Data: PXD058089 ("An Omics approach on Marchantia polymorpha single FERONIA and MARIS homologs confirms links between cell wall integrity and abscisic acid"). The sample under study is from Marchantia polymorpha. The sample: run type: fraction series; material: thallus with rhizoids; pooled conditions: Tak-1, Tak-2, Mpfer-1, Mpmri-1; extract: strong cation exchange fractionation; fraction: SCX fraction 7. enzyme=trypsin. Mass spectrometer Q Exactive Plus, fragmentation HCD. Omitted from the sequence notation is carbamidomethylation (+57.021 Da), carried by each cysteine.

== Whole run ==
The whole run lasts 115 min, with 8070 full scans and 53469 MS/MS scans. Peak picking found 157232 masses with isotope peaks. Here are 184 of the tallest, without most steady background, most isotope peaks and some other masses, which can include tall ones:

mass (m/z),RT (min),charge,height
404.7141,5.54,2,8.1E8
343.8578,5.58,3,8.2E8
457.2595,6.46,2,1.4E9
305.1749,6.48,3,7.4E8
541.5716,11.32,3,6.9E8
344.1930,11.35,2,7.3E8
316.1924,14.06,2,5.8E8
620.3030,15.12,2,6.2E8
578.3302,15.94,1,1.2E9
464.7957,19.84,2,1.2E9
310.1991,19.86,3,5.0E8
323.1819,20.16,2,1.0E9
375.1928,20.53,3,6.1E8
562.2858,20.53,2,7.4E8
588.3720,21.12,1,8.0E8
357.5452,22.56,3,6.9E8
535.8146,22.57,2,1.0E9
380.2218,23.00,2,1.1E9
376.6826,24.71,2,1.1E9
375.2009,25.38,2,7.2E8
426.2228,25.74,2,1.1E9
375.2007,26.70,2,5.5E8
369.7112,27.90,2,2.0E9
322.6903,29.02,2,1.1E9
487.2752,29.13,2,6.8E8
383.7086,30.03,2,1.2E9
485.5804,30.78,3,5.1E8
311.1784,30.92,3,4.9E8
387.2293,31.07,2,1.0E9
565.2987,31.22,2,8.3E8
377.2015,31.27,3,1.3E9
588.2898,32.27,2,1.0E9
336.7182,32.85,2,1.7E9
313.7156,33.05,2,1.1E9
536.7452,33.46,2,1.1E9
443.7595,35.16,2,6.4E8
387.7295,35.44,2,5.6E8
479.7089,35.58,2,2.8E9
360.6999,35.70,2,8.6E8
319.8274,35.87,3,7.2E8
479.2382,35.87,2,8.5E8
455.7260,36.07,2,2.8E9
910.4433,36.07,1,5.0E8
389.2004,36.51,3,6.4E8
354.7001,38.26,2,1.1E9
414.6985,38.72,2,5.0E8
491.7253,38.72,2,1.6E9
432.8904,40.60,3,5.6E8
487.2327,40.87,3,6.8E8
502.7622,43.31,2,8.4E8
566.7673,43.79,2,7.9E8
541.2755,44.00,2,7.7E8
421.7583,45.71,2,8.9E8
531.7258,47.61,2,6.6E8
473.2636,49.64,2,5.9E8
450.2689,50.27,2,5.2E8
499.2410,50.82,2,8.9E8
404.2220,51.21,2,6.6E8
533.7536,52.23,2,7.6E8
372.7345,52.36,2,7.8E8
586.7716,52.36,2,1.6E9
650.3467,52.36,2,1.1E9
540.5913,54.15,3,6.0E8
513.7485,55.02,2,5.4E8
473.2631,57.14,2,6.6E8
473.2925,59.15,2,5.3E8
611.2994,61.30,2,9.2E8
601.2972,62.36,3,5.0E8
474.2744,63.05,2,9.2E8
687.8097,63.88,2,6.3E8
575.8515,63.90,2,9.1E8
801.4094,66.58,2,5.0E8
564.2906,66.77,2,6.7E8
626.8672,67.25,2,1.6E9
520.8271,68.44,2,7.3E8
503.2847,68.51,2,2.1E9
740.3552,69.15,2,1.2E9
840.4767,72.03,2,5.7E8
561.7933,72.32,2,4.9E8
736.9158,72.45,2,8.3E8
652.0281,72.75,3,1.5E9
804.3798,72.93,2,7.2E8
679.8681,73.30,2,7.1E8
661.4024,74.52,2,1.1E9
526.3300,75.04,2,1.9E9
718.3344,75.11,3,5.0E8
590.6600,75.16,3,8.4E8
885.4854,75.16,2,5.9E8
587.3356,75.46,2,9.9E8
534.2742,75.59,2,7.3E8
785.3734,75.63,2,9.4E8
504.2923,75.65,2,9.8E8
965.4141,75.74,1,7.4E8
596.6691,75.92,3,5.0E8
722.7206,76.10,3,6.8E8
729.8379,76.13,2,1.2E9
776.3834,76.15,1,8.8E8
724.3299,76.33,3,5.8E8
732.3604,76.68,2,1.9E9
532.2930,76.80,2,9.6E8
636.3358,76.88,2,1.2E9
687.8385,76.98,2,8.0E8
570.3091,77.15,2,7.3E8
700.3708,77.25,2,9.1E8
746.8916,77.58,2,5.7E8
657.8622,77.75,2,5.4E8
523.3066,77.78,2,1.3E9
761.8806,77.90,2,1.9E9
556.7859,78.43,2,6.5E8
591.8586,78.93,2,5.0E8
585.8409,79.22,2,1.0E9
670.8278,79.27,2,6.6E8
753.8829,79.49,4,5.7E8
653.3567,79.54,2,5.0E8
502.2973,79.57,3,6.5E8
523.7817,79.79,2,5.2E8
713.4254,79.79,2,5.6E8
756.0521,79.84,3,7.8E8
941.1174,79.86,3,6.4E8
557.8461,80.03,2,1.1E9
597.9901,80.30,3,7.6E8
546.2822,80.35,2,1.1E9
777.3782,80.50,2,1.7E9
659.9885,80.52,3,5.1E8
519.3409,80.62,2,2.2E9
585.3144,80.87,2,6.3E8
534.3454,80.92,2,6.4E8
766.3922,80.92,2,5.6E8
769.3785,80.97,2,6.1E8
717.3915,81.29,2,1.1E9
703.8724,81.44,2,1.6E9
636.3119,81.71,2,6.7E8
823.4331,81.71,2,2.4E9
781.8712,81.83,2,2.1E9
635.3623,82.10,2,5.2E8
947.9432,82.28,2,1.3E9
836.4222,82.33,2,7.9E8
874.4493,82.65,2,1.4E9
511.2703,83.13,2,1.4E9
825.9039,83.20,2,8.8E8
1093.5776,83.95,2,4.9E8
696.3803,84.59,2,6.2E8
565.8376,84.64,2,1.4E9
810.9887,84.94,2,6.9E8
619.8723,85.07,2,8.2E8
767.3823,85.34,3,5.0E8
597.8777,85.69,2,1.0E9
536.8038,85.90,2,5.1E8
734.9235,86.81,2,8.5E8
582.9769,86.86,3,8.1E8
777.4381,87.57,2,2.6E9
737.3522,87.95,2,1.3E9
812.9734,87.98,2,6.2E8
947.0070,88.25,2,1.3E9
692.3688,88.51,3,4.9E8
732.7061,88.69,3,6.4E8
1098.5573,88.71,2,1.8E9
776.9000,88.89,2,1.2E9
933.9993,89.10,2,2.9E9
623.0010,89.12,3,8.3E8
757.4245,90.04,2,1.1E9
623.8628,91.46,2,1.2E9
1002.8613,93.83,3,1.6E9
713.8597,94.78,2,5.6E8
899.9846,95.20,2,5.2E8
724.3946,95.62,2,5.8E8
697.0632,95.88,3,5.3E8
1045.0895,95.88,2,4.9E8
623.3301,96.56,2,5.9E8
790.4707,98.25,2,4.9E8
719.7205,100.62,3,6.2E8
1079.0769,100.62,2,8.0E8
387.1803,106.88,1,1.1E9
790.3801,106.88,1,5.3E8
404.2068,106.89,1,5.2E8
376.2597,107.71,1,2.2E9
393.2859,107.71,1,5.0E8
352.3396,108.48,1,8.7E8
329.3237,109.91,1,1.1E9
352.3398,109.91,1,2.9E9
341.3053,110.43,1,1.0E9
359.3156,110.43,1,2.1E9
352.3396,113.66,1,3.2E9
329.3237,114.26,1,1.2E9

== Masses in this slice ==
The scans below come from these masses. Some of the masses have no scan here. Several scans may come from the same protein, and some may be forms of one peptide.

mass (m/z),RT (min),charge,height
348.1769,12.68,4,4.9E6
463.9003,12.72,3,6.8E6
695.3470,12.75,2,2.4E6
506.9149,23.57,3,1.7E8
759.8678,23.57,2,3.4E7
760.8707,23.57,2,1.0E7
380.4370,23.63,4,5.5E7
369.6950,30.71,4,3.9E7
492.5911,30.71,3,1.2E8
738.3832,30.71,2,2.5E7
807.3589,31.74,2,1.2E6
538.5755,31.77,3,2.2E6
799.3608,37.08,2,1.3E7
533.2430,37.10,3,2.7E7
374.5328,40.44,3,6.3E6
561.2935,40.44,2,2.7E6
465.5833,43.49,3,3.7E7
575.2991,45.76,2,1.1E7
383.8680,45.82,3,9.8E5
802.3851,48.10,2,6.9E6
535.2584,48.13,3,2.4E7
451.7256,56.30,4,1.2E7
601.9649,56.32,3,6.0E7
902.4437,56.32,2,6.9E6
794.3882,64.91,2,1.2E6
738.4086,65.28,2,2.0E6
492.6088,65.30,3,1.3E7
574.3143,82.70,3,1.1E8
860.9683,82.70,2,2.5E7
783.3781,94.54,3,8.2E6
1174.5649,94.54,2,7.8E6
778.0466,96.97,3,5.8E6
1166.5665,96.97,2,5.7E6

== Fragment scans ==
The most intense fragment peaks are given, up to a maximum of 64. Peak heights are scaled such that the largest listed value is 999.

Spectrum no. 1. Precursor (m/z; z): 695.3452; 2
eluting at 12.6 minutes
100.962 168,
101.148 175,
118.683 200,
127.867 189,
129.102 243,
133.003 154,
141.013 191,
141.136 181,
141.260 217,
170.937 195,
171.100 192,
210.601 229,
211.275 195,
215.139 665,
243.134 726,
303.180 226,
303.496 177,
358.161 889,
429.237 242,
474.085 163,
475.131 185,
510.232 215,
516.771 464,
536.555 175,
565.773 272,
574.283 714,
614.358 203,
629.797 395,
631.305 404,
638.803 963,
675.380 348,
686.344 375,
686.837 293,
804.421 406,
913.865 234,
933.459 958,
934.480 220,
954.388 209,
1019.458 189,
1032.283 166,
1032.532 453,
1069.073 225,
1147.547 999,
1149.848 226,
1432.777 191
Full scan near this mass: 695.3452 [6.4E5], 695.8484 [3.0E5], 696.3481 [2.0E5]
Proposed sequence: IEDVEEDKERK (confidence 99%)
From: Histidine kinase/HSP90-like ATPase domain-containing protein (AXG93_523s1080, A0A176VW23)
Peak identities:
129.102,y1-H2O
215.139,a2
243.134,b2
358.161,b3
516.771,y8 2+
565.773,y9-NH3 2+
574.283,y9 2+
629.797,y10-H2O 2+
638.803,y10 2+
675.380,y5
686.344,p-H2O 2+
686.837,p-NH3 2+
804.421,y6
933.459,y7
1032.532,y8
1147.547,y9

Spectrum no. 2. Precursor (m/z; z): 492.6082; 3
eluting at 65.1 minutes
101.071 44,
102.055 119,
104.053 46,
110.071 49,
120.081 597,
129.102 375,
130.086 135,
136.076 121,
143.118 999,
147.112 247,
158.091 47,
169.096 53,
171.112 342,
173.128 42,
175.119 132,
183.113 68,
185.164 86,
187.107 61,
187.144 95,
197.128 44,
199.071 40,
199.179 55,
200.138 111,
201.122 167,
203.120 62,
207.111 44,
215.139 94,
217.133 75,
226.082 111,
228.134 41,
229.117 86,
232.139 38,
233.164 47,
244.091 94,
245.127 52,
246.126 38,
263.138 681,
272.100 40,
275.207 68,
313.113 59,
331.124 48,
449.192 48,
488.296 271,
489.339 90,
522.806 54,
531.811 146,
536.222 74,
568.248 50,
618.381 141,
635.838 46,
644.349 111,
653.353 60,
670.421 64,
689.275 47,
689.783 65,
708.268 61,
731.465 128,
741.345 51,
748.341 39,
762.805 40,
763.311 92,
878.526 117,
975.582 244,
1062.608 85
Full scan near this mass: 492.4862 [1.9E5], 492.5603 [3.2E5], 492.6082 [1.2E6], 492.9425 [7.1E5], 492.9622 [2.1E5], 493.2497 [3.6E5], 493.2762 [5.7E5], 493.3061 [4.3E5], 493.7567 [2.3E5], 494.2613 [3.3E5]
Proposed sequence: AVENSPFLETLKK (confidence 99%)
From: Histidine kinase/HSP90-like ATPase domain-containing protein (AXG93_523s1080, A0A176VW23)
Peak identities:
102.055,imm E
120.081,imm F
129.102,y1-H2O
130.086,y1-NH3
143.118,a2
147.112,y1
171.112,b2
187.144,internal-TL-CO
197.128,internal-TL-H2O
201.122,internal-VE-CO
215.139,internal-TL
217.133,internal-PF-CO
226.082,internal-EN-H2O
229.117,internal-VE
244.091,internal-EN
245.127,internal-PF
275.207,y2
313.113,internal-ENS-H2O
331.124,internal-ENS
488.296,y8 2+
489.339,y4
522.806,y9-H2O 2+
531.811,y9 2+
618.381,y5
644.349,y11-H2O 2+
653.353,y11 2+
731.465,y6
878.526,y7
975.582,y8
1062.608,y9

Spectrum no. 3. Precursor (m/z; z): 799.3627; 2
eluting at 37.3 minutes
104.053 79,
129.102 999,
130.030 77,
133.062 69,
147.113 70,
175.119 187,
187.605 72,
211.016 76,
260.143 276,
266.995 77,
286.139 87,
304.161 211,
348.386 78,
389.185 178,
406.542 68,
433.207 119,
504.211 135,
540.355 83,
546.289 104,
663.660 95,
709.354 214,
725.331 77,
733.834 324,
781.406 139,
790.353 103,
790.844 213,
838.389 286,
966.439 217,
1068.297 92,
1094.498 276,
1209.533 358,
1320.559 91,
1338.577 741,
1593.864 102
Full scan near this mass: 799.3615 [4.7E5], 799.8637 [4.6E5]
Proposed sequence: MKEDQQEYLEER (confidence 99%)
From: Histidine kinase/HSP90-like ATPase domain-containing protein (AXG93_523s1080, A0A176VW23)
Peak identities:
104.053,imm M
175.119,y1
260.143,b2
304.161,y2
389.185,b3
433.207,y3
504.211,b4
546.289,y4
709.354,y5
725.331,y11-NH3 2+
733.834,y11 2+
790.353,p-H2O 2+
790.844,p-NH3 2+
838.389,y6
966.439,y7
1094.498,y8
1209.533,y9
1320.559,y10-H2O
1338.577,y10

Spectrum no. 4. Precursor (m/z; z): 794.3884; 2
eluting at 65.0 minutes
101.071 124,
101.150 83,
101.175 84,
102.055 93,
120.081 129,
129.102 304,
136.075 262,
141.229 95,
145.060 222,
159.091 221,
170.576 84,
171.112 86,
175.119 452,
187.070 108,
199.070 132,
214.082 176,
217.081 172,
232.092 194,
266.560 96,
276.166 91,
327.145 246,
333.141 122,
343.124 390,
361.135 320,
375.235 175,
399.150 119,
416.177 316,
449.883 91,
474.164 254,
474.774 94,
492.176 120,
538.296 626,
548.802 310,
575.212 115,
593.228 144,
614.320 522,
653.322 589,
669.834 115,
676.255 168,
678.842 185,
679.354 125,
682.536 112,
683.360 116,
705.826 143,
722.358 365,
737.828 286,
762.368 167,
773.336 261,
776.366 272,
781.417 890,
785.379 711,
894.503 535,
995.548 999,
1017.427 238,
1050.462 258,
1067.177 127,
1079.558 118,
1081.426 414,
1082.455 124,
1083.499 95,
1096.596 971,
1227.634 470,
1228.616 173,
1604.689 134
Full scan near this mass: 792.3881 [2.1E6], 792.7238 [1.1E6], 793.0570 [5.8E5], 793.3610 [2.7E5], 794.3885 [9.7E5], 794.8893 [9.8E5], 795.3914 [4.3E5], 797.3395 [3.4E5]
Proposed sequence: SGSEMTTLKDYVTR (confidence 99%)
From: Histidine kinase/HSP90-like ATPase domain-containing protein (AXG93_523s1080, A0A176VW23)
Peak identities:
102.055,imm E
136.075,imm Y
145.060,b2
175.119,y1
199.070,internal-SE-H2O
214.082,b3-H2O
217.081,internal-SE
232.092,b3
276.166,y2
333.141,a4
343.124,b4-H2O
361.135,b4
375.235,y3
474.164,b5-H2O
492.176,b5
538.296,y4
548.802,y9 2+
575.212,b6-H2O
593.228,b6
614.320,y10 2+
653.322,y5
669.834,y11-H2O 2+
676.255,b7-H2O
678.842,y11 2+
722.358,y12 2+
781.417,y6
785.379,p-H2O 2+
894.503,y7
995.548,y8
1096.596,y9
1227.634,y10

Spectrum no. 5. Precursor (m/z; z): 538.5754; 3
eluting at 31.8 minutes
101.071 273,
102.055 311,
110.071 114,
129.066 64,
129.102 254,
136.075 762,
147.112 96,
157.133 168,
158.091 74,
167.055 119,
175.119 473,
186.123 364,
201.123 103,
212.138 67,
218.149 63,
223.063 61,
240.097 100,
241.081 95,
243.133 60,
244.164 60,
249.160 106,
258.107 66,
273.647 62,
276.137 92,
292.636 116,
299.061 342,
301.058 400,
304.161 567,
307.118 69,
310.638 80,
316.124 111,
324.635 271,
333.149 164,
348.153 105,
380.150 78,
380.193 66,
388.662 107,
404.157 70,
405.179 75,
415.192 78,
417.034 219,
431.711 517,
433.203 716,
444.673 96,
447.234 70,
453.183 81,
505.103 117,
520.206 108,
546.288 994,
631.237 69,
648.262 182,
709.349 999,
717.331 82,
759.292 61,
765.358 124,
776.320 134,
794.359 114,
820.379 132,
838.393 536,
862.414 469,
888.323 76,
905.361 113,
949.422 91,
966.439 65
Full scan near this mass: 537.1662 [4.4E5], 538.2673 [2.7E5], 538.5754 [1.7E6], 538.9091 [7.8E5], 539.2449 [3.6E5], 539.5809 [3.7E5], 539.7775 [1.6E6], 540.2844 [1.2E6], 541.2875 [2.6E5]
Compared with scan 3, the neutral mass is about 15.99 Da heavier. Shared peaks include scan 3's y1, y2, y3, y4, y5, y6 and y7. Moved by the same mass: that scan's b2 to 276.137, b3 to 405.179, b4 to 520.206.
Proposed sequence: M(ox)KEDQQEYLEER (confidence 98%)
From: Histidine kinase/HSP90-like ATPase domain-containing protein (AXG93_523s1080, A0A176VW23)
Peak identities:
101.071,imm Q
102.055,imm E
136.075,imm Y
158.091,y1-NH3
175.119,y1
212.138,b2-CH4SO
240.097,internal-QE-H2O
243.133,internal-LE
258.107,internal-QE
273.647,y4 2+
276.137,b2
304.161,y2
316.124,b5-NH3 2+
324.635,b5 2+
380.150,b6-NH3 2+
388.662,b6 2+
405.179,b3
415.192,y3-H2O
433.203,y3
444.673,b7-NH3 2+
453.183,b7 2+
520.206,b4
546.288,y4
631.237,b5-NH3
648.262,b5
709.349,y5
759.292,b6-NH3
776.320,b6
820.379,y6-H2O
838.393,y6
905.361,b7
949.422,y7-NH3
966.439,y7

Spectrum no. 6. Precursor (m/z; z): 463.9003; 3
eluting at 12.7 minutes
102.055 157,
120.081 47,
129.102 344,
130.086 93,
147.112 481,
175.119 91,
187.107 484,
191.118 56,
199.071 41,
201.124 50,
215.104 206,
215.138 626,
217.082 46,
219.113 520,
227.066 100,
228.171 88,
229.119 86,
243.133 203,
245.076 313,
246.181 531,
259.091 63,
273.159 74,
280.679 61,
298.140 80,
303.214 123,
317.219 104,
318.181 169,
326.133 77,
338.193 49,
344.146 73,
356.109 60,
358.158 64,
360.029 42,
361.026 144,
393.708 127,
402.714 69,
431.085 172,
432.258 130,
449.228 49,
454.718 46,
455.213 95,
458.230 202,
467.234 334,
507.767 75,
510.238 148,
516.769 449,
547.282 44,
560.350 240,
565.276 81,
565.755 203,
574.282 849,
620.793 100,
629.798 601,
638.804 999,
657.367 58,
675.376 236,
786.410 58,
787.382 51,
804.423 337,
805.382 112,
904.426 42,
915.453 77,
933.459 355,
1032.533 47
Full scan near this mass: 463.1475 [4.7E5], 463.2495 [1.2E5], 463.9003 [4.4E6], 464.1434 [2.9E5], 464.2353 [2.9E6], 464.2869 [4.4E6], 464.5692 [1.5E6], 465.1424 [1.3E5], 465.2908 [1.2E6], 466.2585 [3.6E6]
The same neutral mass as scan 1, at another charge and at about the same time. The peaks in common include scan 1's b3, y5, y6, y7, y8, y8 2+, y9 2+ and y10 2+.
Proposed sequence: IEDVEEDKERK (confidence 99%)
From: Histidine kinase/HSP90-like ATPase domain-containing protein (AXG93_523s1080, A0A176VW23)
Peak identities:
102.055,imm E
129.102,y1-H2O
130.086,y1-NH3
147.112,y1
187.107,internal-DV-CO
201.124,internal-VE-CO
215.104,internal-DV
215.138,a2
217.082,internal-ED-CO
227.066,internal-ED-H2O
229.119,internal-VE
243.133,b2
245.076,internal-ED
259.091,internal-EE
280.679,y4 2+
303.214,y2
326.133,internal-EDV-H2O
338.193,y5 2+
344.146,internal-EDV
358.158,b3
393.708,y6-H2O 2+
402.714,y6 2+
432.258,y3
467.234,y7 2+
507.767,y8-H2O 2+
516.769,y8 2+
560.350,y4
565.276,y9-H2O 2+
574.282,y9 2+
629.798,y10-H2O 2+
638.804,y10 2+
657.367,y5-H2O
675.376,y5
786.410,y6-H2O
804.423,y6
915.453,y7-H2O
933.459,y7
1032.533,y8

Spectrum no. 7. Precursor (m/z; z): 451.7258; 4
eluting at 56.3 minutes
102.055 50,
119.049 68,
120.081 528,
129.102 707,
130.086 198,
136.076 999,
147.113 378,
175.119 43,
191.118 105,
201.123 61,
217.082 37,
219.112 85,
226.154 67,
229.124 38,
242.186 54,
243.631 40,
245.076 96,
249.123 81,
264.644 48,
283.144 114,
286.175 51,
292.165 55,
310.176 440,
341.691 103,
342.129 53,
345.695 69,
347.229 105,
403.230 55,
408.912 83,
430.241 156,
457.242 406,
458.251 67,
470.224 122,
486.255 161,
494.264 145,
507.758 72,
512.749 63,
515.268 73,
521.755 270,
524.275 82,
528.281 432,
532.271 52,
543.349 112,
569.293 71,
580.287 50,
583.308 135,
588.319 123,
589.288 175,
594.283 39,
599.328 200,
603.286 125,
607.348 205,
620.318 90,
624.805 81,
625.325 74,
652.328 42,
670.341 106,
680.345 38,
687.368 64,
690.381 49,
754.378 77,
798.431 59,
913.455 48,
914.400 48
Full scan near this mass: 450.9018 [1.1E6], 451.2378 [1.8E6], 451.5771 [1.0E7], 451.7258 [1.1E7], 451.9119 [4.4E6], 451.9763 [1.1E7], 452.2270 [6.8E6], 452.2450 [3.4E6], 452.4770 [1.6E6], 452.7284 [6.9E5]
Proposed sequence: KPEDISKDEYAAFYK (confidence 99%)
From: Histidine kinase/HSP90-like ATPase domain-containing protein (AXG93_523s1080, A0A176VW23)
Peak identities:
102.055,imm E
120.081,imm F
129.102,y1-H2O
130.086,y1-NH3
136.076,imm Y
147.113,y1
191.118,internal-AF-CO
201.123,internal-IS
217.082,internal-ED-CO
219.112,internal-AF
226.154,b2
229.124,y3 2+
245.076,internal-ED
264.644,y4 2+
292.165,y2-H2O
310.176,y2
342.129,internal-PED
457.242,y3
470.224,b4
512.749,b9-H2O 2+
521.755,b9 2+
528.281,y4
583.308,b5
594.283,b10-H2O 2+
603.286,b10 2+
652.328,b6-H2O
670.341,b6
798.431,b7
913.455,b8
Looks chimeric with: LKEDIM(ox)LM(ox)SLK, charge 3, m/z 451.58; its peaks: b2 242.186, y3 347.229, b4 486.255, y4 494.264, y5 607.348, y6 754.378

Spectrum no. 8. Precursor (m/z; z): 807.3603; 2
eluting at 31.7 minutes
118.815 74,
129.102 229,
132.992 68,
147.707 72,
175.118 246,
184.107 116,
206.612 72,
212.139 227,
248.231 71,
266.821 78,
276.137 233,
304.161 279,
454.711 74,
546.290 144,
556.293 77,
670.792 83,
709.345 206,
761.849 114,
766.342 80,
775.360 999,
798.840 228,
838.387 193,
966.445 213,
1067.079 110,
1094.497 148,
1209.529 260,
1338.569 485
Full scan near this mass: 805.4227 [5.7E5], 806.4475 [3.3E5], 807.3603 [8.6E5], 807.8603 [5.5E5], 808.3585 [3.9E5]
Same neutral mass as scan 5, at another charge and at about the same time. Shared peaks include scan 5's b2, y1, y2, y4, y5, y6 and y7.
Proposed sequence: M(ox)KEDQQEYLEER (confidence 99%)
From: Histidine kinase/HSP90-like ATPase domain-containing protein (AXG93_523s1080, A0A176VW23)
Peak identities:
175.118,y1
212.139,b2-CH4SO
276.137,b2
304.161,y2
546.290,y4
709.345,y5
775.360,p-CH4SO 2+
798.840,p-NH3 2+
838.387,y6
966.445,y7
1094.497,y8
1209.529,y9
1338.569,y10

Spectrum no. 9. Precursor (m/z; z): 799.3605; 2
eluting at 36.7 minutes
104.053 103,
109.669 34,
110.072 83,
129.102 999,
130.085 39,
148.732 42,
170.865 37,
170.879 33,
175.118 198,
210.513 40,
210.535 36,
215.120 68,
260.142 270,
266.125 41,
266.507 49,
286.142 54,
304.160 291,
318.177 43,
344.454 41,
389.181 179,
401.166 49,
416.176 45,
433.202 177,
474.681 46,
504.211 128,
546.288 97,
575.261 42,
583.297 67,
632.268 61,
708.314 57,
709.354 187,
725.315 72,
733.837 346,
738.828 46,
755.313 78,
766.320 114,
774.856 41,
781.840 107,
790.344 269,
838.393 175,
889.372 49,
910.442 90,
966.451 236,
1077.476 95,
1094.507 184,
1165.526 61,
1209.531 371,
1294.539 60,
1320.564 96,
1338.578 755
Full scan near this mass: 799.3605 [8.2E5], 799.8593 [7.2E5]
Same precursor as scan 3. Recurring here: that scan's y4, y5, y6, y7, y8, y9, y10 and y11 2+.
Proposed sequence: MKEDQQEYLEER (confidence 99%)
From: Histidine kinase/HSP90-like ATPase domain-containing protein (AXG93_523s1080, A0A176VW23)
Peak identities:
104.053,imm M
175.118,y1
260.142,b2
304.160,y2
389.181,b3
416.176,y3-NH3
433.202,y3
504.211,b4
546.288,y4
632.268,b5
709.354,y5
725.315,y11-NH3 2+
733.837,y11 2+
790.344,p-H2O 2+
838.393,y6
889.372,b7
966.451,y7
1077.476,y8-NH3
1094.507,y8
1165.526,b9
1209.531,y9
1294.539,b10
1320.564,y10-H2O
1338.578,y10

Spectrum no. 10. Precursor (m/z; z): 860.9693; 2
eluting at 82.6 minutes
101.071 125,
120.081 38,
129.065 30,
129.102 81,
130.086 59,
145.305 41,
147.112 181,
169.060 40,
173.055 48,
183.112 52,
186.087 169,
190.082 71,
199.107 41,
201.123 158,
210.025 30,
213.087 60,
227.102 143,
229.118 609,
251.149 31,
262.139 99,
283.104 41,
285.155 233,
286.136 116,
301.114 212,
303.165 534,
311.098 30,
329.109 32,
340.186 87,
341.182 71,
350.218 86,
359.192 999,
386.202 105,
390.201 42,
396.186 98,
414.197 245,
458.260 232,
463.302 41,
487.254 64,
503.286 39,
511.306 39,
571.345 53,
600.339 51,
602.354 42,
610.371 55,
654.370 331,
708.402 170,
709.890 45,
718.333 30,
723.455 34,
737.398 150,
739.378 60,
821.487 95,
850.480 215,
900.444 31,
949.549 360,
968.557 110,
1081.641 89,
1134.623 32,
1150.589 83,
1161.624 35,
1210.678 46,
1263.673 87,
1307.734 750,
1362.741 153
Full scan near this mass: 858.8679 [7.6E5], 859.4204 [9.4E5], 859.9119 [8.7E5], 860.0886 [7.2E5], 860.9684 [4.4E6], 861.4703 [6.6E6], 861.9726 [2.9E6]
Proposed sequence: LDGQPELFIHIVPDK (confidence 99%)
From: Histidine kinase/HSP90-like ATPase domain-containing protein (AXG93_523s1080, A0A176VW23)
Peak identities:
101.071,imm Q
120.081,imm F
129.102,y1-H2O
130.086,y1-NH3
147.112,y1
173.055,internal-DG
186.087,internal-GQ
199.107,internal-PE-CO
201.123,a2
213.087,internal-PD
227.102,internal-PE
229.118,b2
251.149,internal-IH
262.139,y2
286.136,b3
301.114,internal-DGQ
340.186,internal-PEL
341.182,y3-H2O
350.218,internal-HIV
359.192,y3
386.202,a4
390.201,internal-ELF
396.186,b4-H2O
414.197,b4
458.260,y4
463.302,internal-IHIV
487.254,internal-PELF
503.286,internal-ELFI
571.345,y5
600.339,internal-PELFI
654.370,y11 2+
708.402,y6
709.890,y12-NH3 2+
737.398,internal-PELFIH
821.487,y7
900.444,b8
968.557,y8
1081.641,y9
1150.589,b10
1210.678,y10
1263.673,b11
1307.734,y11
1362.741,b12

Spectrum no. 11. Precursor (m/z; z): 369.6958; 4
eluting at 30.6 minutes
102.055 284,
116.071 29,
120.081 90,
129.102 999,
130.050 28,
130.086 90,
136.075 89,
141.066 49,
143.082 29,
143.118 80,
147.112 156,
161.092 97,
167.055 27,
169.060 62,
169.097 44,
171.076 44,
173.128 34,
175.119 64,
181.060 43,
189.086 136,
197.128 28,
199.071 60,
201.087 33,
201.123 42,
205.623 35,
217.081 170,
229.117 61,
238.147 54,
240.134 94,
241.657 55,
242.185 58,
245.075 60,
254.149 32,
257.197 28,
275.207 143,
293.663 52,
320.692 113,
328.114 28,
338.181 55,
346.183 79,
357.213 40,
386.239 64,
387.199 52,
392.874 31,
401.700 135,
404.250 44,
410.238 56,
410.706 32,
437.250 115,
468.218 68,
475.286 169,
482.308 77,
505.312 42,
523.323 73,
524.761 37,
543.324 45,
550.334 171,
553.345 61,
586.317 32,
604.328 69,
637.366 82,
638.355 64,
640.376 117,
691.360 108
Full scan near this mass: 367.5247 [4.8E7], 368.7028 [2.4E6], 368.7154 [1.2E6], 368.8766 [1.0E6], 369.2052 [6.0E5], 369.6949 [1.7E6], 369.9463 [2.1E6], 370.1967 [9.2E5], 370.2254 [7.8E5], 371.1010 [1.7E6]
Proposed sequence: EGLKLDESEAEKK (confidence 99%)
From: Histidine kinase/HSP90-like ATPase domain-containing protein (AXG93_523s1080, A0A176VW23)
Peak identities:
102.055,a1
129.102,y1-H2O
130.086,y1-NH3
147.112,y1
169.060,b2-H2O
205.623,b4-H2O 2+
238.147,y4 2+
257.197,y2-H2O
275.207,y2
293.663,y5-H2O 2+
346.183,y6 2+
357.213,internal-KLD
386.239,y3-H2O
392.874,y10 3+
401.700,y7-H2O 2+
404.250,y3
410.238,b4-H2O
410.706,y7 2+
468.218,y8 2+
475.286,y4
523.323,b5-H2O
524.761,y9 2+
586.317,y5-H2O
604.328,y5
638.355,b6-H2O
691.360,y6

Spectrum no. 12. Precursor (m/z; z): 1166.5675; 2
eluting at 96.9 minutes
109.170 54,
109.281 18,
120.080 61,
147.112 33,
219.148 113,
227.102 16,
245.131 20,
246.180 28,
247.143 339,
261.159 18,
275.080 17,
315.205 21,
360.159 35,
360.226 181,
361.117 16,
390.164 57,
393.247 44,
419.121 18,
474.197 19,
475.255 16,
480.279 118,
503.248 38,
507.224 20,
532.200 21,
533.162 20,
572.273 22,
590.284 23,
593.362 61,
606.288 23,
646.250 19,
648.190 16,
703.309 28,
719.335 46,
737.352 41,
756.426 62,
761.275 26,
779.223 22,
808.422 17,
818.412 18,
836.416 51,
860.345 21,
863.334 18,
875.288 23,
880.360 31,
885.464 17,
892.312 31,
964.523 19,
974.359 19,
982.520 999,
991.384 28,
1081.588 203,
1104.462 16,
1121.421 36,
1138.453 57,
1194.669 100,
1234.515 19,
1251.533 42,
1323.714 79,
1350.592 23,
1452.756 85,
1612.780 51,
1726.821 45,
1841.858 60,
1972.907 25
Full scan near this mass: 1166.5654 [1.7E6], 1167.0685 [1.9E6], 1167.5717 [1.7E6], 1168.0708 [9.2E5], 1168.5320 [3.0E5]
Proposed sequence: VFIMDNCEELVPEYLSFVK (confidence 99%)
From: Histidine kinase/HSP90-like ATPase domain-containing protein (AXG93_523s1080, A0A176VW23)
Peak identities:
120.080,imm F
147.112,y1
219.148,a2
227.102,internal-PE
245.131,internal-IM
246.180,y2
247.143,b2
261.159,internal-FI
275.080,internal-NC
360.159,internal-IMD
360.226,b3
361.117,internal-MDN
390.164,internal-PEY
393.247,y3
419.121,internal-CEE
474.197,internal-IMDN
480.279,y4
503.248,internal-PEYL
507.224,internal-FIMD
532.200,internal-CEEL
533.162,internal-NCEE
593.362,y5
606.288,b5
703.309,b6-NH3
756.426,y6
863.334,b7-NH3
880.360,b7
885.464,y7
982.520,y8
1081.588,y9
1121.421,b9-NH3
1138.453,b9
1194.669,y10
1234.515,b10-NH3
1251.533,b10
1323.714,y11
1350.592,b11
1452.756,y12
1612.780,y13
1726.821,y14
1841.858,y15
1972.907,y16

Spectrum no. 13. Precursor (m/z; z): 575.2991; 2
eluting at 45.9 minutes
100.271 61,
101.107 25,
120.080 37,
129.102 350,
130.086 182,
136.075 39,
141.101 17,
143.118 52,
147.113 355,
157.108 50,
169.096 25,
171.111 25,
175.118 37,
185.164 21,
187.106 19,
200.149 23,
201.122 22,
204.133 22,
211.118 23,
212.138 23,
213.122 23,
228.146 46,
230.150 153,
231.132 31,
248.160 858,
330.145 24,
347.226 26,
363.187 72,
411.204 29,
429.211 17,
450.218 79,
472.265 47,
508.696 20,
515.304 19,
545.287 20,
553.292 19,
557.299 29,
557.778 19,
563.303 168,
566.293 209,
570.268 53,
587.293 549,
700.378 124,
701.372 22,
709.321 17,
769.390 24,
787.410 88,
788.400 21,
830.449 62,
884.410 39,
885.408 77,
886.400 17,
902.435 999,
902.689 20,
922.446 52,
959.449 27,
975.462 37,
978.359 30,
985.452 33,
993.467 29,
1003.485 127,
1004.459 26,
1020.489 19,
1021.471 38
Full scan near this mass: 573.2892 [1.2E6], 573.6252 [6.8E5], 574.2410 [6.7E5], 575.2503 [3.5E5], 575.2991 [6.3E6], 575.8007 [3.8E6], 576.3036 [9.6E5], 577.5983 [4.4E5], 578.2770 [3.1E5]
Proposed sequence: RAPFDLSDTK (confidence 99%)
From: Histidine kinase/HSP90-like ATPase domain-containing protein (AXG93_523s1080, A0A176VW23)
Peak identities:
101.107,imm K
120.080,imm F
129.102,y1-H2O
130.086,y1-NH3
141.101,internal-AP-CO
147.113,y1
169.096,internal-AP
200.149,a2
201.122,internal-LS
211.118,b2-NH3
228.146,b2
230.150,y2-H2O
231.132,y2-NH3
248.160,y2
363.187,y3
450.218,y4
472.265,b4
545.287,y5-H2O
563.303,y5
566.293,p-H2O 2+
570.268,b5-NH3
587.293,b5
700.378,b6
787.410,b7
885.408,b8-NH3
902.435,b8
922.446,y8
1003.485,b9

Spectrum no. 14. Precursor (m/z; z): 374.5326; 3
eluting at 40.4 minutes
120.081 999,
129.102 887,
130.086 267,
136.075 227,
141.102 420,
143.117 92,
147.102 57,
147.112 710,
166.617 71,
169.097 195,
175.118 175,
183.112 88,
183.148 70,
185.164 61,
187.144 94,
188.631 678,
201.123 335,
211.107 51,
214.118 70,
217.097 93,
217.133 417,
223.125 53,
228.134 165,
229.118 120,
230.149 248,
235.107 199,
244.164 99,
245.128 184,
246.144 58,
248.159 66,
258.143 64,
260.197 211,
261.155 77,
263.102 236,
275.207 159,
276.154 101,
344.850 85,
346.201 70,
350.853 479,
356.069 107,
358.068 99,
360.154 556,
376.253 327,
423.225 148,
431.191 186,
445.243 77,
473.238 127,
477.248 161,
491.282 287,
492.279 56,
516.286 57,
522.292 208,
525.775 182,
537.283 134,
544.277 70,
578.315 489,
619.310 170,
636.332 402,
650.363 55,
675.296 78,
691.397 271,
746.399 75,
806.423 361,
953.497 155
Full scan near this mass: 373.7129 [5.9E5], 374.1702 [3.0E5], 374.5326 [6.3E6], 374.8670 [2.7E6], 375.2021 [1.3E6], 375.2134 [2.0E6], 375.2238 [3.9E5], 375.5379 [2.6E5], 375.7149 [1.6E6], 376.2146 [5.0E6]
Proposed sequence: APFDLSDTKK (confidence 99%)
From: Histidine kinase/HSP90-like ATPase domain-containing protein (AXG93_523s1080, A0A176VW23)
Peak identities:
120.081,imm F
129.102,y1-H2O
130.086,y1-NH3
141.102,a2
147.112,y1
169.097,b2
183.112,internal-LS-H2O
188.631,y3 2+
201.123,internal-LS
217.133,internal-PF-CO
229.118,internal-DL
230.149,internal-TK
235.107,internal-FD-CO
245.128,internal-PF
246.144,y4 2+
263.102,internal-FD
275.207,y2
346.201,y6 2+
350.853,y9 3+
360.154,internal-PFD
376.253,y3
431.191,b4
473.238,internal-PFDL
477.248,y8 2+
491.282,y4
525.775,y9 2+
544.277,b5
578.315,y5
675.296,internal-PFDLSD
691.397,y6
806.423,y7
953.497,y8

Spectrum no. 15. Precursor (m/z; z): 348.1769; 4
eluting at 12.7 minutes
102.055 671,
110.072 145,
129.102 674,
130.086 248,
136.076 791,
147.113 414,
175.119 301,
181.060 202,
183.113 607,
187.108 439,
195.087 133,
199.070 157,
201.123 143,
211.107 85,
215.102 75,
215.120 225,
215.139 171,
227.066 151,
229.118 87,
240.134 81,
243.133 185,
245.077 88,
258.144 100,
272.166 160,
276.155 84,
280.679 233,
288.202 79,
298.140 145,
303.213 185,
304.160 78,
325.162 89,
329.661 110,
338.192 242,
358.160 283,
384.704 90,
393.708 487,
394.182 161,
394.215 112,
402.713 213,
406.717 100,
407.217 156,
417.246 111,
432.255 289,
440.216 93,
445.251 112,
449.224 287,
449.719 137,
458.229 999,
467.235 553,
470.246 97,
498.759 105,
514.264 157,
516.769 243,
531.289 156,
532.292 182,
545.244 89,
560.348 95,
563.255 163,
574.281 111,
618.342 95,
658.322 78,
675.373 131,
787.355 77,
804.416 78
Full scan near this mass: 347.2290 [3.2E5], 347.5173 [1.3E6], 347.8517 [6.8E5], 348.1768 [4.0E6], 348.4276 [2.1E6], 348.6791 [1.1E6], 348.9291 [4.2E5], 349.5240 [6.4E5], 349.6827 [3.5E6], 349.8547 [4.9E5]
Same neutral mass as scan 6, in a different charge state and at about the same time. Recurring here: scan 6's y4 2+, y5, y5 2+, y6, y6 2+, y7 2+, y8 2+ and y9 2+.
Proposed sequence: IEDVEEDKERK (confidence 99%)
From: Histidine kinase/HSP90-like ATPase domain-containing protein (AXG93_523s1080, A0A176VW23)
Peak identities:
102.055,imm E
129.102,y1-H2O
130.086,y1-NH3
147.113,y1
215.139,a2
243.133,b2
272.166,y4-NH3 2+
280.679,y4 2+
303.213,y2
338.192,y5 2+
358.160,b3
393.708,y6-H2O 2+
402.713,y6 2+
432.255,y3
458.229,y7-H2O 2+
467.235,y7 2+
516.769,y8 2+
560.348,y4
574.281,y9 2+
675.373,y5
804.416,y6

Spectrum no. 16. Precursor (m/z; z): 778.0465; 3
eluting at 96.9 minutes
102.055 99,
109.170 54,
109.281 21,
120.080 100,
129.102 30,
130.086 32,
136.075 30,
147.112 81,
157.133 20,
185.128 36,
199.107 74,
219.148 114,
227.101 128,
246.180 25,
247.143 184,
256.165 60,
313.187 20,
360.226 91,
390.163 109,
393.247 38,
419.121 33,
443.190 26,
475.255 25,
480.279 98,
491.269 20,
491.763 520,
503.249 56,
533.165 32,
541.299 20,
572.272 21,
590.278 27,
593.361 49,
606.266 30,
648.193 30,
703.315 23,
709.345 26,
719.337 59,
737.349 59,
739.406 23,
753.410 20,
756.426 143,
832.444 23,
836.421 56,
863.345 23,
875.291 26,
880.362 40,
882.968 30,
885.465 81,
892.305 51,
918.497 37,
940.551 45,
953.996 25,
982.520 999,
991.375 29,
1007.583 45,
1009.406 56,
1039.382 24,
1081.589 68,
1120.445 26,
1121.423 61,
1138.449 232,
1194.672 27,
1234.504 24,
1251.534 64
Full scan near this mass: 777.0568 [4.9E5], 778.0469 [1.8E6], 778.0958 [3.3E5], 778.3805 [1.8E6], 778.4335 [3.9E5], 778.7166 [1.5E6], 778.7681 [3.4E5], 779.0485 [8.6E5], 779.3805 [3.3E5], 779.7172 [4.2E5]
Same neutral mass as scan 12, at another charge and at about the same time. Recurring here: scan 12's y3, y4, y5, y6, y7, y8, y9 and y10.
Proposed sequence: VFIMDNCEELVPEYLSFVK (confidence 99%)
From: Histidine kinase/HSP90-like ATPase domain-containing protein (AXG93_523s1080, A0A176VW23)
Peak identities:
102.055,imm E
120.080,imm F
129.102,y1-H2O
130.086,y1-NH3
136.075,imm Y
147.112,y1
199.107,internal-PE-CO
219.148,a2
227.101,internal-PE
246.180,y2
247.143,b2
360.226,b3
390.163,internal-PEY
393.247,y3
419.121,internal-CEE
480.279,y4
491.269,b4
491.763,y8 2+
503.249,internal-PEYL
533.165,internal-NCEE
541.299,y9 2+
590.278,internal-PEYLS
593.361,y5
703.315,b6-NH3
737.349,internal-PEYLSF
739.406,y6-NH3
756.426,y6
863.345,b7-NH3
880.362,b7
885.465,y7
982.520,y8
1009.406,b8
1081.589,y9
1120.445,b9-H2O
1121.423,b9-NH3
1138.449,b9
1194.672,y10
1234.504,b10-NH3
1251.534,b10

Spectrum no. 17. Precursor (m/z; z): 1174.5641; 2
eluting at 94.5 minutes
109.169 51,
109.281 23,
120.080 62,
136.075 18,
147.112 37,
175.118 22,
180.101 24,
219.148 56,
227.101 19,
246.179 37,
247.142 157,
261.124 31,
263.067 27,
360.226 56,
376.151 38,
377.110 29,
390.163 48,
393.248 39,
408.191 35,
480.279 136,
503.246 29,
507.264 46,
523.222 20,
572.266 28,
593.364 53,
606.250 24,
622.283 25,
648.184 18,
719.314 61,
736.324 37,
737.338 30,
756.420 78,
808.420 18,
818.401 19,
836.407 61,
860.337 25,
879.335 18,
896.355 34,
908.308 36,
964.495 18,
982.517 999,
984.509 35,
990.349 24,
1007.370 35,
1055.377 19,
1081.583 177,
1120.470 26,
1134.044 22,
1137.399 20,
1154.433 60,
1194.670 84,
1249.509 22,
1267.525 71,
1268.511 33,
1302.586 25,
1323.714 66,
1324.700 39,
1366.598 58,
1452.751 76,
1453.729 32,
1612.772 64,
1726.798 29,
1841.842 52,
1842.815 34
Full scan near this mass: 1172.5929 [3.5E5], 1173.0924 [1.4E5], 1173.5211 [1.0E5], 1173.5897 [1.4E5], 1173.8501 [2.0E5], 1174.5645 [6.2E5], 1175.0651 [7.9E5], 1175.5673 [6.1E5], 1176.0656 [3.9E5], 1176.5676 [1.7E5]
Against scan 12, the neutral mass is about 15.99 Da heavier. Recurring here: scan 12's y8, y9, y10, y11, y12, y13, y14 and y15. Moved by the same mass: that scan's b5 to 622.283, b7 to 896.355, b9 to 1154.433, b10 to 1267.525, b11 to 1366.598.
Proposed sequence: VFIM(ox)DNCEELVPEYLSFVK (confidence 99%)
From: Histidine kinase/HSP90-like ATPase domain-containing protein (AXG93_523s1080, A0A176VW23)
Peak identities:
120.080,imm F
136.075,imm Y
147.112,y1
219.148,a2
227.101,internal-PE
246.179,y2
247.142,b2
261.124,internal-IM(ox)
263.067,internal-M(ox)D
360.226,b3
376.151,internal-IM(ox)D
377.110,internal-M(ox)DN
390.163,internal-PEY
393.248,y3
408.191,internal-FIM(ox)
480.279,y4
503.246,internal-PEYL
507.264,b4
523.222,internal-FIM(ox)D
593.364,y5
622.283,b5
719.314,b6-NH3
736.324,b6
756.420,y6
879.335,b7-NH3
896.355,b7
964.495,y8-H2O
982.517,y8
1081.583,y9
1137.399,b9-NH3
1154.433,b9
1194.670,y10
1249.509,b10-H2O
1267.525,b10
1302.586,b11-CH4SO
1323.714,y11
1366.598,b11
1452.751,y12
1612.772,y13
1726.798,y14
1841.842,y15

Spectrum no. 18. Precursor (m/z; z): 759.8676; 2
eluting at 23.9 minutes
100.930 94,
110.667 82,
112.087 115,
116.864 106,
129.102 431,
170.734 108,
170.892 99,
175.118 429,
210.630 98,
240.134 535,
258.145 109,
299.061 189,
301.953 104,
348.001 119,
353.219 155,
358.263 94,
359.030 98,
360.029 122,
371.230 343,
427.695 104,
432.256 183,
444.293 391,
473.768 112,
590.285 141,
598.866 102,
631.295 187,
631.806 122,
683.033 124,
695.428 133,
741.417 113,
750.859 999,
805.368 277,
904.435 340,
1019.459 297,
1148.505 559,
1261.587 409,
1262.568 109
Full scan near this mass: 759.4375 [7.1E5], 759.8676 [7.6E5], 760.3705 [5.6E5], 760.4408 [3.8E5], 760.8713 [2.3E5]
Proposed sequence: EKIEDVEEDKER (confidence 99%)
From: Histidine kinase/HSP90-like ATPase domain-containing protein (AXG93_523s1080, A0A176VW23)
Peak identities:
112.087,imm R-NH3
175.118,y1
240.134,b2-H2O
258.145,b2
353.219,b3-H2O
371.230,b3
432.256,y3
631.295,y10 2+
750.859,p-H2O 2+
805.368,y6
904.435,y7
1019.459,y8
1148.505,y9
1261.587,y10

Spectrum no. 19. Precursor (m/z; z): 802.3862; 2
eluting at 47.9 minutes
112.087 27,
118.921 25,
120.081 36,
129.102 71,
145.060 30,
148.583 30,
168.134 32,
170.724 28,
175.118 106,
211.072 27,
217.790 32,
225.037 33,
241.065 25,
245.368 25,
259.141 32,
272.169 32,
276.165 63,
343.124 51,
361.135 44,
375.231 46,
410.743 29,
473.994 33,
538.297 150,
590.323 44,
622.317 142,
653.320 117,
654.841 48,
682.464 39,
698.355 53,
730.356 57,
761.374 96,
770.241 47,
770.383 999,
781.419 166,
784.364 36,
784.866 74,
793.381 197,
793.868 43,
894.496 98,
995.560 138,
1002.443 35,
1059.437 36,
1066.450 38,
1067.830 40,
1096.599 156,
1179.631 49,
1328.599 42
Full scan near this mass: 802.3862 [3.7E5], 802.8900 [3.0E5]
Relative to scan 4, this peptide measures about 16.00 Da heavier. The peaks in common include scan 4's y2, y3, y4, y5, y6, y7, y8 and y9. Moved by the same mass, divided by the ion's charge: that scan's y10 2+ to 622.317, y12 2+ to 730.356.
Proposed sequence: SGSEM(ox)TTLKDYVTR (confidence 99%)
From: Histidine kinase/HSP90-like ATPase domain-containing protein (AXG93_523s1080, A0A176VW23)
Peak identities:
112.087,imm R-NH3
145.060,b2
175.118,y1
259.141,y2-NH3
276.165,y2
343.124,b4-H2O
361.135,b4
375.231,y3
538.297,y4
590.323,y10-CH4SO 2+
622.317,y10 2+
653.320,y5
698.355,y12-CH4SO 2+
730.356,y12 2+
770.383,p-CH4SO 2+
781.419,y6
793.381,p-H2O 2+
793.868,p-NH3 2+
894.496,y7
995.560,y8
1096.599,y9
1179.631,y10-CH4SO
1328.599,b12

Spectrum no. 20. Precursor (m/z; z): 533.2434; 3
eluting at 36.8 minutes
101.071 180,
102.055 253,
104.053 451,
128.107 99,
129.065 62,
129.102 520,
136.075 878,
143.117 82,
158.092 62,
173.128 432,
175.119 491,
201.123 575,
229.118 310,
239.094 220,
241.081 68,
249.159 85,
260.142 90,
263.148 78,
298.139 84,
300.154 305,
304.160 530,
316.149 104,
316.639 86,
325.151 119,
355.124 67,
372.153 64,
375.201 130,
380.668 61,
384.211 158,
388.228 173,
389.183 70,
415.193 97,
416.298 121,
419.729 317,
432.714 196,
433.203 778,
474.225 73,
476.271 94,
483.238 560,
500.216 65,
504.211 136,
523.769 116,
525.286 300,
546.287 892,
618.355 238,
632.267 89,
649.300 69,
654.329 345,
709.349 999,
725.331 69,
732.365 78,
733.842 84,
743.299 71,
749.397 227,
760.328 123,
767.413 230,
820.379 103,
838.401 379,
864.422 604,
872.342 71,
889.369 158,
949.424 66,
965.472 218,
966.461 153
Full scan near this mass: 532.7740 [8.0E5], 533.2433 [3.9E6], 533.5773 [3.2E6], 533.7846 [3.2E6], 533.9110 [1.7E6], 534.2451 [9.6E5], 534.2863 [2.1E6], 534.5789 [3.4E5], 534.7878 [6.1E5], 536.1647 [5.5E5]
The same neutral mass as scan 9, at another charge and at about the same time. The peaks in common include scan 9's b5, b7, y1, y2, y3, y4, y5 and y11 2+.
Proposed sequence: MKEDQQEYLEER (confidence 99%)
From: Histidine kinase/HSP90-like ATPase domain-containing protein (AXG93_523s1080, A0A176VW23)
Peak identities:
101.071,imm Q
102.055,imm E
104.053,imm M
136.075,imm Y
158.092,y1-NH3
175.119,y1
260.142,b2
304.160,y2
316.639,b5 2+
372.153,b3-NH3
380.668,b6 2+
389.183,b3
415.193,y3-H2O
433.203,y3
504.211,b4
546.287,y4
632.267,b5
709.349,y5
725.331,y11-NH3 2+
733.842,y11 2+
743.299,b6-NH3
760.328,b6
820.379,y6-H2O
872.342,b7-NH3
889.369,b7
949.424,y7-NH3

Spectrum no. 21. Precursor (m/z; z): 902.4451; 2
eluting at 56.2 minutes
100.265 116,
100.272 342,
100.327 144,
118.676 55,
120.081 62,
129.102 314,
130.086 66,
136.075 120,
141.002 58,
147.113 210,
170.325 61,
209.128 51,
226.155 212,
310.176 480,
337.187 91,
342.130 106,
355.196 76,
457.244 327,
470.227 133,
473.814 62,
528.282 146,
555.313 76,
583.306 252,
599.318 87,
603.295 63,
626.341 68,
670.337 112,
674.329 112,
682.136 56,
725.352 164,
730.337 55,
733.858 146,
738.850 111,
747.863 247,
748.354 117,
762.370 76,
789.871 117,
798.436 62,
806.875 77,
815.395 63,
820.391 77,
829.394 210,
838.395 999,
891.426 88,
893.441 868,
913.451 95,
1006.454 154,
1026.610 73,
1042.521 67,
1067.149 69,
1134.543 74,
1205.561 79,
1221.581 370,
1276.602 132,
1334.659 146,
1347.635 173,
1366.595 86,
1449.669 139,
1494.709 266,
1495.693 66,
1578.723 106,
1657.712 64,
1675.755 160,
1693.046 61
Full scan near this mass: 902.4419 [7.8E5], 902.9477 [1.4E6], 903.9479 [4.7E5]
Same neutral mass as scan 7, in a different charge state and at about the same time. The peaks in common include scan 7's b6, b7, b8, b10 2+, y1, y2, y3 and y4.
Proposed sequence: KPEDISKDEYAAFYK (confidence 99%)
From: Histidine kinase/HSP90-like ATPase domain-containing protein (AXG93_523s1080, A0A176VW23)
Peak identities:
120.081,imm F
129.102,y1-H2O
130.086,y1-NH3
136.075,imm Y
147.113,y1
209.128,b2-NH3
226.155,b2
310.176,y2
337.187,b3-H2O
342.130,internal-PED
355.196,b3
457.244,y3
470.227,b4
528.282,y4
555.313,a5
583.306,b5
599.318,y5
603.295,b10 2+
670.337,b6
674.329,b12 2+
725.352,y12 2+
738.850,b13-H2O 2+
747.863,b13 2+
762.370,y6
789.871,y13 2+
798.436,b7
820.391,b14-H2O 2+
829.394,b14 2+
838.395,y14 2+
891.426,y7
893.441,p-H2O 2+
913.451,b8
1006.454,y8
1042.521,b9
1134.543,y9
1205.561,b10
1221.581,y10
1276.602,b11
1334.659,y11
1347.635,b12
1449.669,y12
1494.709,b13
1578.723,y13
1675.755,y14

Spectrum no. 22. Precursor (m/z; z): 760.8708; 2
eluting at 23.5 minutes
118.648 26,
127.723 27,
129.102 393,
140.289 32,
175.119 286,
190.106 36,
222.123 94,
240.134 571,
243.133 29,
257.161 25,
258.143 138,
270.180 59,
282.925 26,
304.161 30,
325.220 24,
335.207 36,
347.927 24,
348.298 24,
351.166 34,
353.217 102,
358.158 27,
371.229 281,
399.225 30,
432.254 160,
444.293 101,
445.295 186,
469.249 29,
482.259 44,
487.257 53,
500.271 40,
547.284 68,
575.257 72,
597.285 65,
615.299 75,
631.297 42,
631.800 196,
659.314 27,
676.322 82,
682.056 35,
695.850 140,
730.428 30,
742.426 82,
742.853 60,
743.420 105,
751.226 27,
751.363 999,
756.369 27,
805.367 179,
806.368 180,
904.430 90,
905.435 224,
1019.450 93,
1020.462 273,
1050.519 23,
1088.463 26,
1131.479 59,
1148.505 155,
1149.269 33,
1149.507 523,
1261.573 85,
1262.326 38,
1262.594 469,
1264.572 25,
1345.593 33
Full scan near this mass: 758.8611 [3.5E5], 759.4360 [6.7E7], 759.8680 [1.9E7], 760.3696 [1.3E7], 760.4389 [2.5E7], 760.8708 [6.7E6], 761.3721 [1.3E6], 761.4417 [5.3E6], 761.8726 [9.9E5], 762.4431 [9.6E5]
Proposed sequence: EKIEDVEEDKER at M+2 (confidence 99%)
From: Histidine kinase/HSP90-like ATPase domain-containing protein (AXG93_523s1080, A0A176VW23)
Peak identities:
175.119,y1
240.134,b2-H2O
243.133,internal-IE
258.143,b2
304.161,y2
353.217,b3-H2O
358.158,internal-IED
371.229,b3
432.254,y3
482.259,b4-H2O
500.271,b4
547.284,y4
597.285,b5-H2O
615.299,b5
631.297,y10 2+
631.800,y10 2+ isotope
676.322,y5
751.363,p-NH3 2+
805.367,y6
806.368,y6 isotope
904.430,y7
905.435,y7 isotope
1019.450,y8
1020.462,y8 isotope
1131.479,y9-NH3
1148.505,y9
1149.507,y9 isotope
1261.573,y10

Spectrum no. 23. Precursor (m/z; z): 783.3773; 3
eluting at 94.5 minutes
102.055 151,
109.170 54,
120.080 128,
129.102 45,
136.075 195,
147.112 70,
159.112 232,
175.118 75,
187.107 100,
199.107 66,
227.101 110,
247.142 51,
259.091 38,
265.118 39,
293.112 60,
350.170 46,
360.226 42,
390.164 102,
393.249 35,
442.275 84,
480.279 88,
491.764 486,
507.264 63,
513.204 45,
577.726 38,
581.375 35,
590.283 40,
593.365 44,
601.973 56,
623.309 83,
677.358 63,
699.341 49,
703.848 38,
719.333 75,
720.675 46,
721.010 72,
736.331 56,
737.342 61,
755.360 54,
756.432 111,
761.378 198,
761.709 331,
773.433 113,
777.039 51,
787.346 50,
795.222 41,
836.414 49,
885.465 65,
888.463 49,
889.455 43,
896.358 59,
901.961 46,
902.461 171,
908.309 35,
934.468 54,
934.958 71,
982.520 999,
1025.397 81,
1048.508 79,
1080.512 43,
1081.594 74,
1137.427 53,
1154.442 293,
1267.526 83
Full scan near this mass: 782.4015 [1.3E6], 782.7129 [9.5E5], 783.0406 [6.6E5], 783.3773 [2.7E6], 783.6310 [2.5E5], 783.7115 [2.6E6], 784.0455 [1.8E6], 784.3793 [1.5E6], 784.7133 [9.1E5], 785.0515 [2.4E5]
The same neutral mass as scan 17, in a different charge state and at about the same time. The peaks in common include that scan's b10, y1, y3, y4, y5, y6, y8 and y9.
Proposed sequence: VFIM(ox)DNCEELVPEYLSFVK (confidence 99%)
From: Histidine kinase/HSP90-like ATPase domain-containing protein (AXG93_523s1080, A0A176VW23)
Peak identities:
102.055,imm E
120.080,imm F
129.102,y1-H2O
136.075,imm Y
147.112,y1
199.107,internal-PE-CO
227.101,internal-PE
247.142,b2
259.091,internal-EE
265.118,internal-EY-CO
293.112,internal-EY
360.226,b3
390.164,internal-PEY
393.249,y3
480.279,y4
491.764,y8 2+
507.264,b4
590.283,internal-PEYLS
593.365,y5
736.331,b6
737.342,internal-PEYLSF
756.432,y6
885.465,y7
896.358,b7
982.520,y8
1025.397,b8
1081.594,y9
1137.427,b9-NH3
1154.442,b9
1267.526,b10

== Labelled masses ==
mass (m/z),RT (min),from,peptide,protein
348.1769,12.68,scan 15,IEDVEEDKERK,Histidine kinase/HSP90-like ATPase domain-containing protein (A0A176VW23)
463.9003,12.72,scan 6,IEDVEEDKERK,Histidine kinase/HSP90-like ATPase domain-containing protein (A0A176VW23)
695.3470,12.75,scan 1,IEDVEEDKERK,Histidine kinase/HSP90-like ATPase domain-containing protein (A0A176VW23)
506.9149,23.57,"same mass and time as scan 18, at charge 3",EKIEDVEEDKER,Histidine kinase/HSP90-like ATPase domain-containing protein (A0A176VW23)
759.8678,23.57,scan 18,EKIEDVEEDKER,Histidine kinase/HSP90-like ATPase domain-containing protein (A0A176VW23)
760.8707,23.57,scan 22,EKIEDVEEDKER at M+2,Histidine kinase/HSP90-like ATPase domain-containing protein (A0A176VW23)
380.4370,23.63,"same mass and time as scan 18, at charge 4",EKIEDVEEDKER,Histidine kinase/HSP90-like ATPase domain-containing protein (A0A176VW23)
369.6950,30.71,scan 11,EGLKLDESEAEKK,Histidine kinase/HSP90-like ATPase domain-containing protein (A0A176VW23)
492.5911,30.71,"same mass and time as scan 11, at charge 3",EGLKLDESEAEKK,Histidine kinase/HSP90-like ATPase domain-containing protein (A0A176VW23)
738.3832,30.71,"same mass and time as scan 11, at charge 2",EGLKLDESEAEKK,Histidine kinase/HSP90-like ATPase domain-containing protein (A0A176VW23)
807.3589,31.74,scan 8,M(ox)KEDQQEYLEER,Histidine kinase/HSP90-like ATPase domain-containing protein (A0A176VW23)
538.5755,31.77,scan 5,M(ox)KEDQQEYLEER,Histidine kinase/HSP90-like ATPase domain-containing protein (A0A176VW23)
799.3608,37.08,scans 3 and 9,MKEDQQEYLEER,Histidine kinase/HSP90-like ATPase domain-containing protein (A0A176VW23)
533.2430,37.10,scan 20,MKEDQQEYLEER,Histidine kinase/HSP90-like ATPase domain-containing protein (A0A176VW23)
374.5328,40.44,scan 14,APFDLSDTKK,Histidine kinase/HSP90-like ATPase domain-containing protein (A0A176VW23)
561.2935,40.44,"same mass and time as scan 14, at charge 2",APFDLSDTKK,Histidine kinase/HSP90-like ATPase domain-containing protein (A0A176VW23)
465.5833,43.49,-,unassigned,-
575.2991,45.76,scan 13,RAPFDLSDTK,Histidine kinase/HSP90-like ATPase domain-containing protein (A0A176VW23)
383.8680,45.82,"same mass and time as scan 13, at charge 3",RAPFDLSDTK,Histidine kinase/HSP90-like ATPase domain-containing protein (A0A176VW23)
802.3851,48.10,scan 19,SGSEM(ox)TTLKDYVTR,Histidine kinase/HSP90-like ATPase domain-containing protein (A0A176VW23)
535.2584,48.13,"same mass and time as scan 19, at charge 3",SGSEM(ox)TTLKDYVTR,Histidine kinase/HSP90-like ATPase domain-containing protein (A0A176VW23)
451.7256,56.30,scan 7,KPEDISKDEYAAFYK,Histidine kinase/HSP90-like ATPase domain-containing protein (A0A176VW23)
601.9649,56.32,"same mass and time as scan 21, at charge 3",KPEDISKDEYAAFYK,Histidine kinase/HSP90-like ATPase domain-containing protein (A0A176VW23)
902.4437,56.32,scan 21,KPEDISKDEYAAFYK,Histidine kinase/HSP90-like ATPase domain-containing protein (A0A176VW23)
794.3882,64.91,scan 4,SGSEMTTLKDYVTR,Histidine kinase/HSP90-like ATPase domain-containing protein (A0A176VW23)
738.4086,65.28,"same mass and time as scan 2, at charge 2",AVENSPFLETLKK,Histidine kinase/HSP90-like ATPase domain-containing protein (A0A176VW23)
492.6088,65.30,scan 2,AVENSPFLETLKK,Histidine kinase/HSP90-like ATPase domain-containing protein (A0A176VW23)
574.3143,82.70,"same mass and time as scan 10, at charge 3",LDGQPELFIHIVPDK,Histidine kinase/HSP90-like ATPase domain-containing protein (A0A176VW23)
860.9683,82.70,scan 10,LDGQPELFIHIVPDK,Histidine kinase/HSP90-like ATPase domain-containing protein (A0A176VW23)
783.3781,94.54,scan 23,VFIM(ox)DNCEELVPEYLSFVK,Histidine kinase/HSP90-like ATPase domain-containing protein (A0A176VW23)
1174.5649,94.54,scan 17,VFIM(ox)DNCEELVPEYLSFVK,Histidine kinase/HSP90-like ATPase domain-containing protein (A0A176VW23)
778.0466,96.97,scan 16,VFIMDNCEELVPEYLSFVK,Histidine kinase/HSP90-like ATPase domain-containing protein (A0A176VW23)
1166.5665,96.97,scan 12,VFIMDNCEELVPEYLSFVK,Histidine kinase/HSP90-like ATPase domain-containing protein (A0A176VW23)

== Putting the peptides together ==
- Scans 1, 2, 3, 4, 5, 6, 7, 8, 9, 10, 11, 12, 13, 14, 15, 16, 17, 18, 19, 20, 21, 22 and 23: 11 peptides of Histidine kinase/HSP90-like ATPase domain-containing protein (AXG93_523s1080, A0A176VW23). These scans cover residues 187-201, 308-319, 361-373, 397-411, 443-453, 465-483, 567-580, 598-610 and 644-656 of its 825 residues.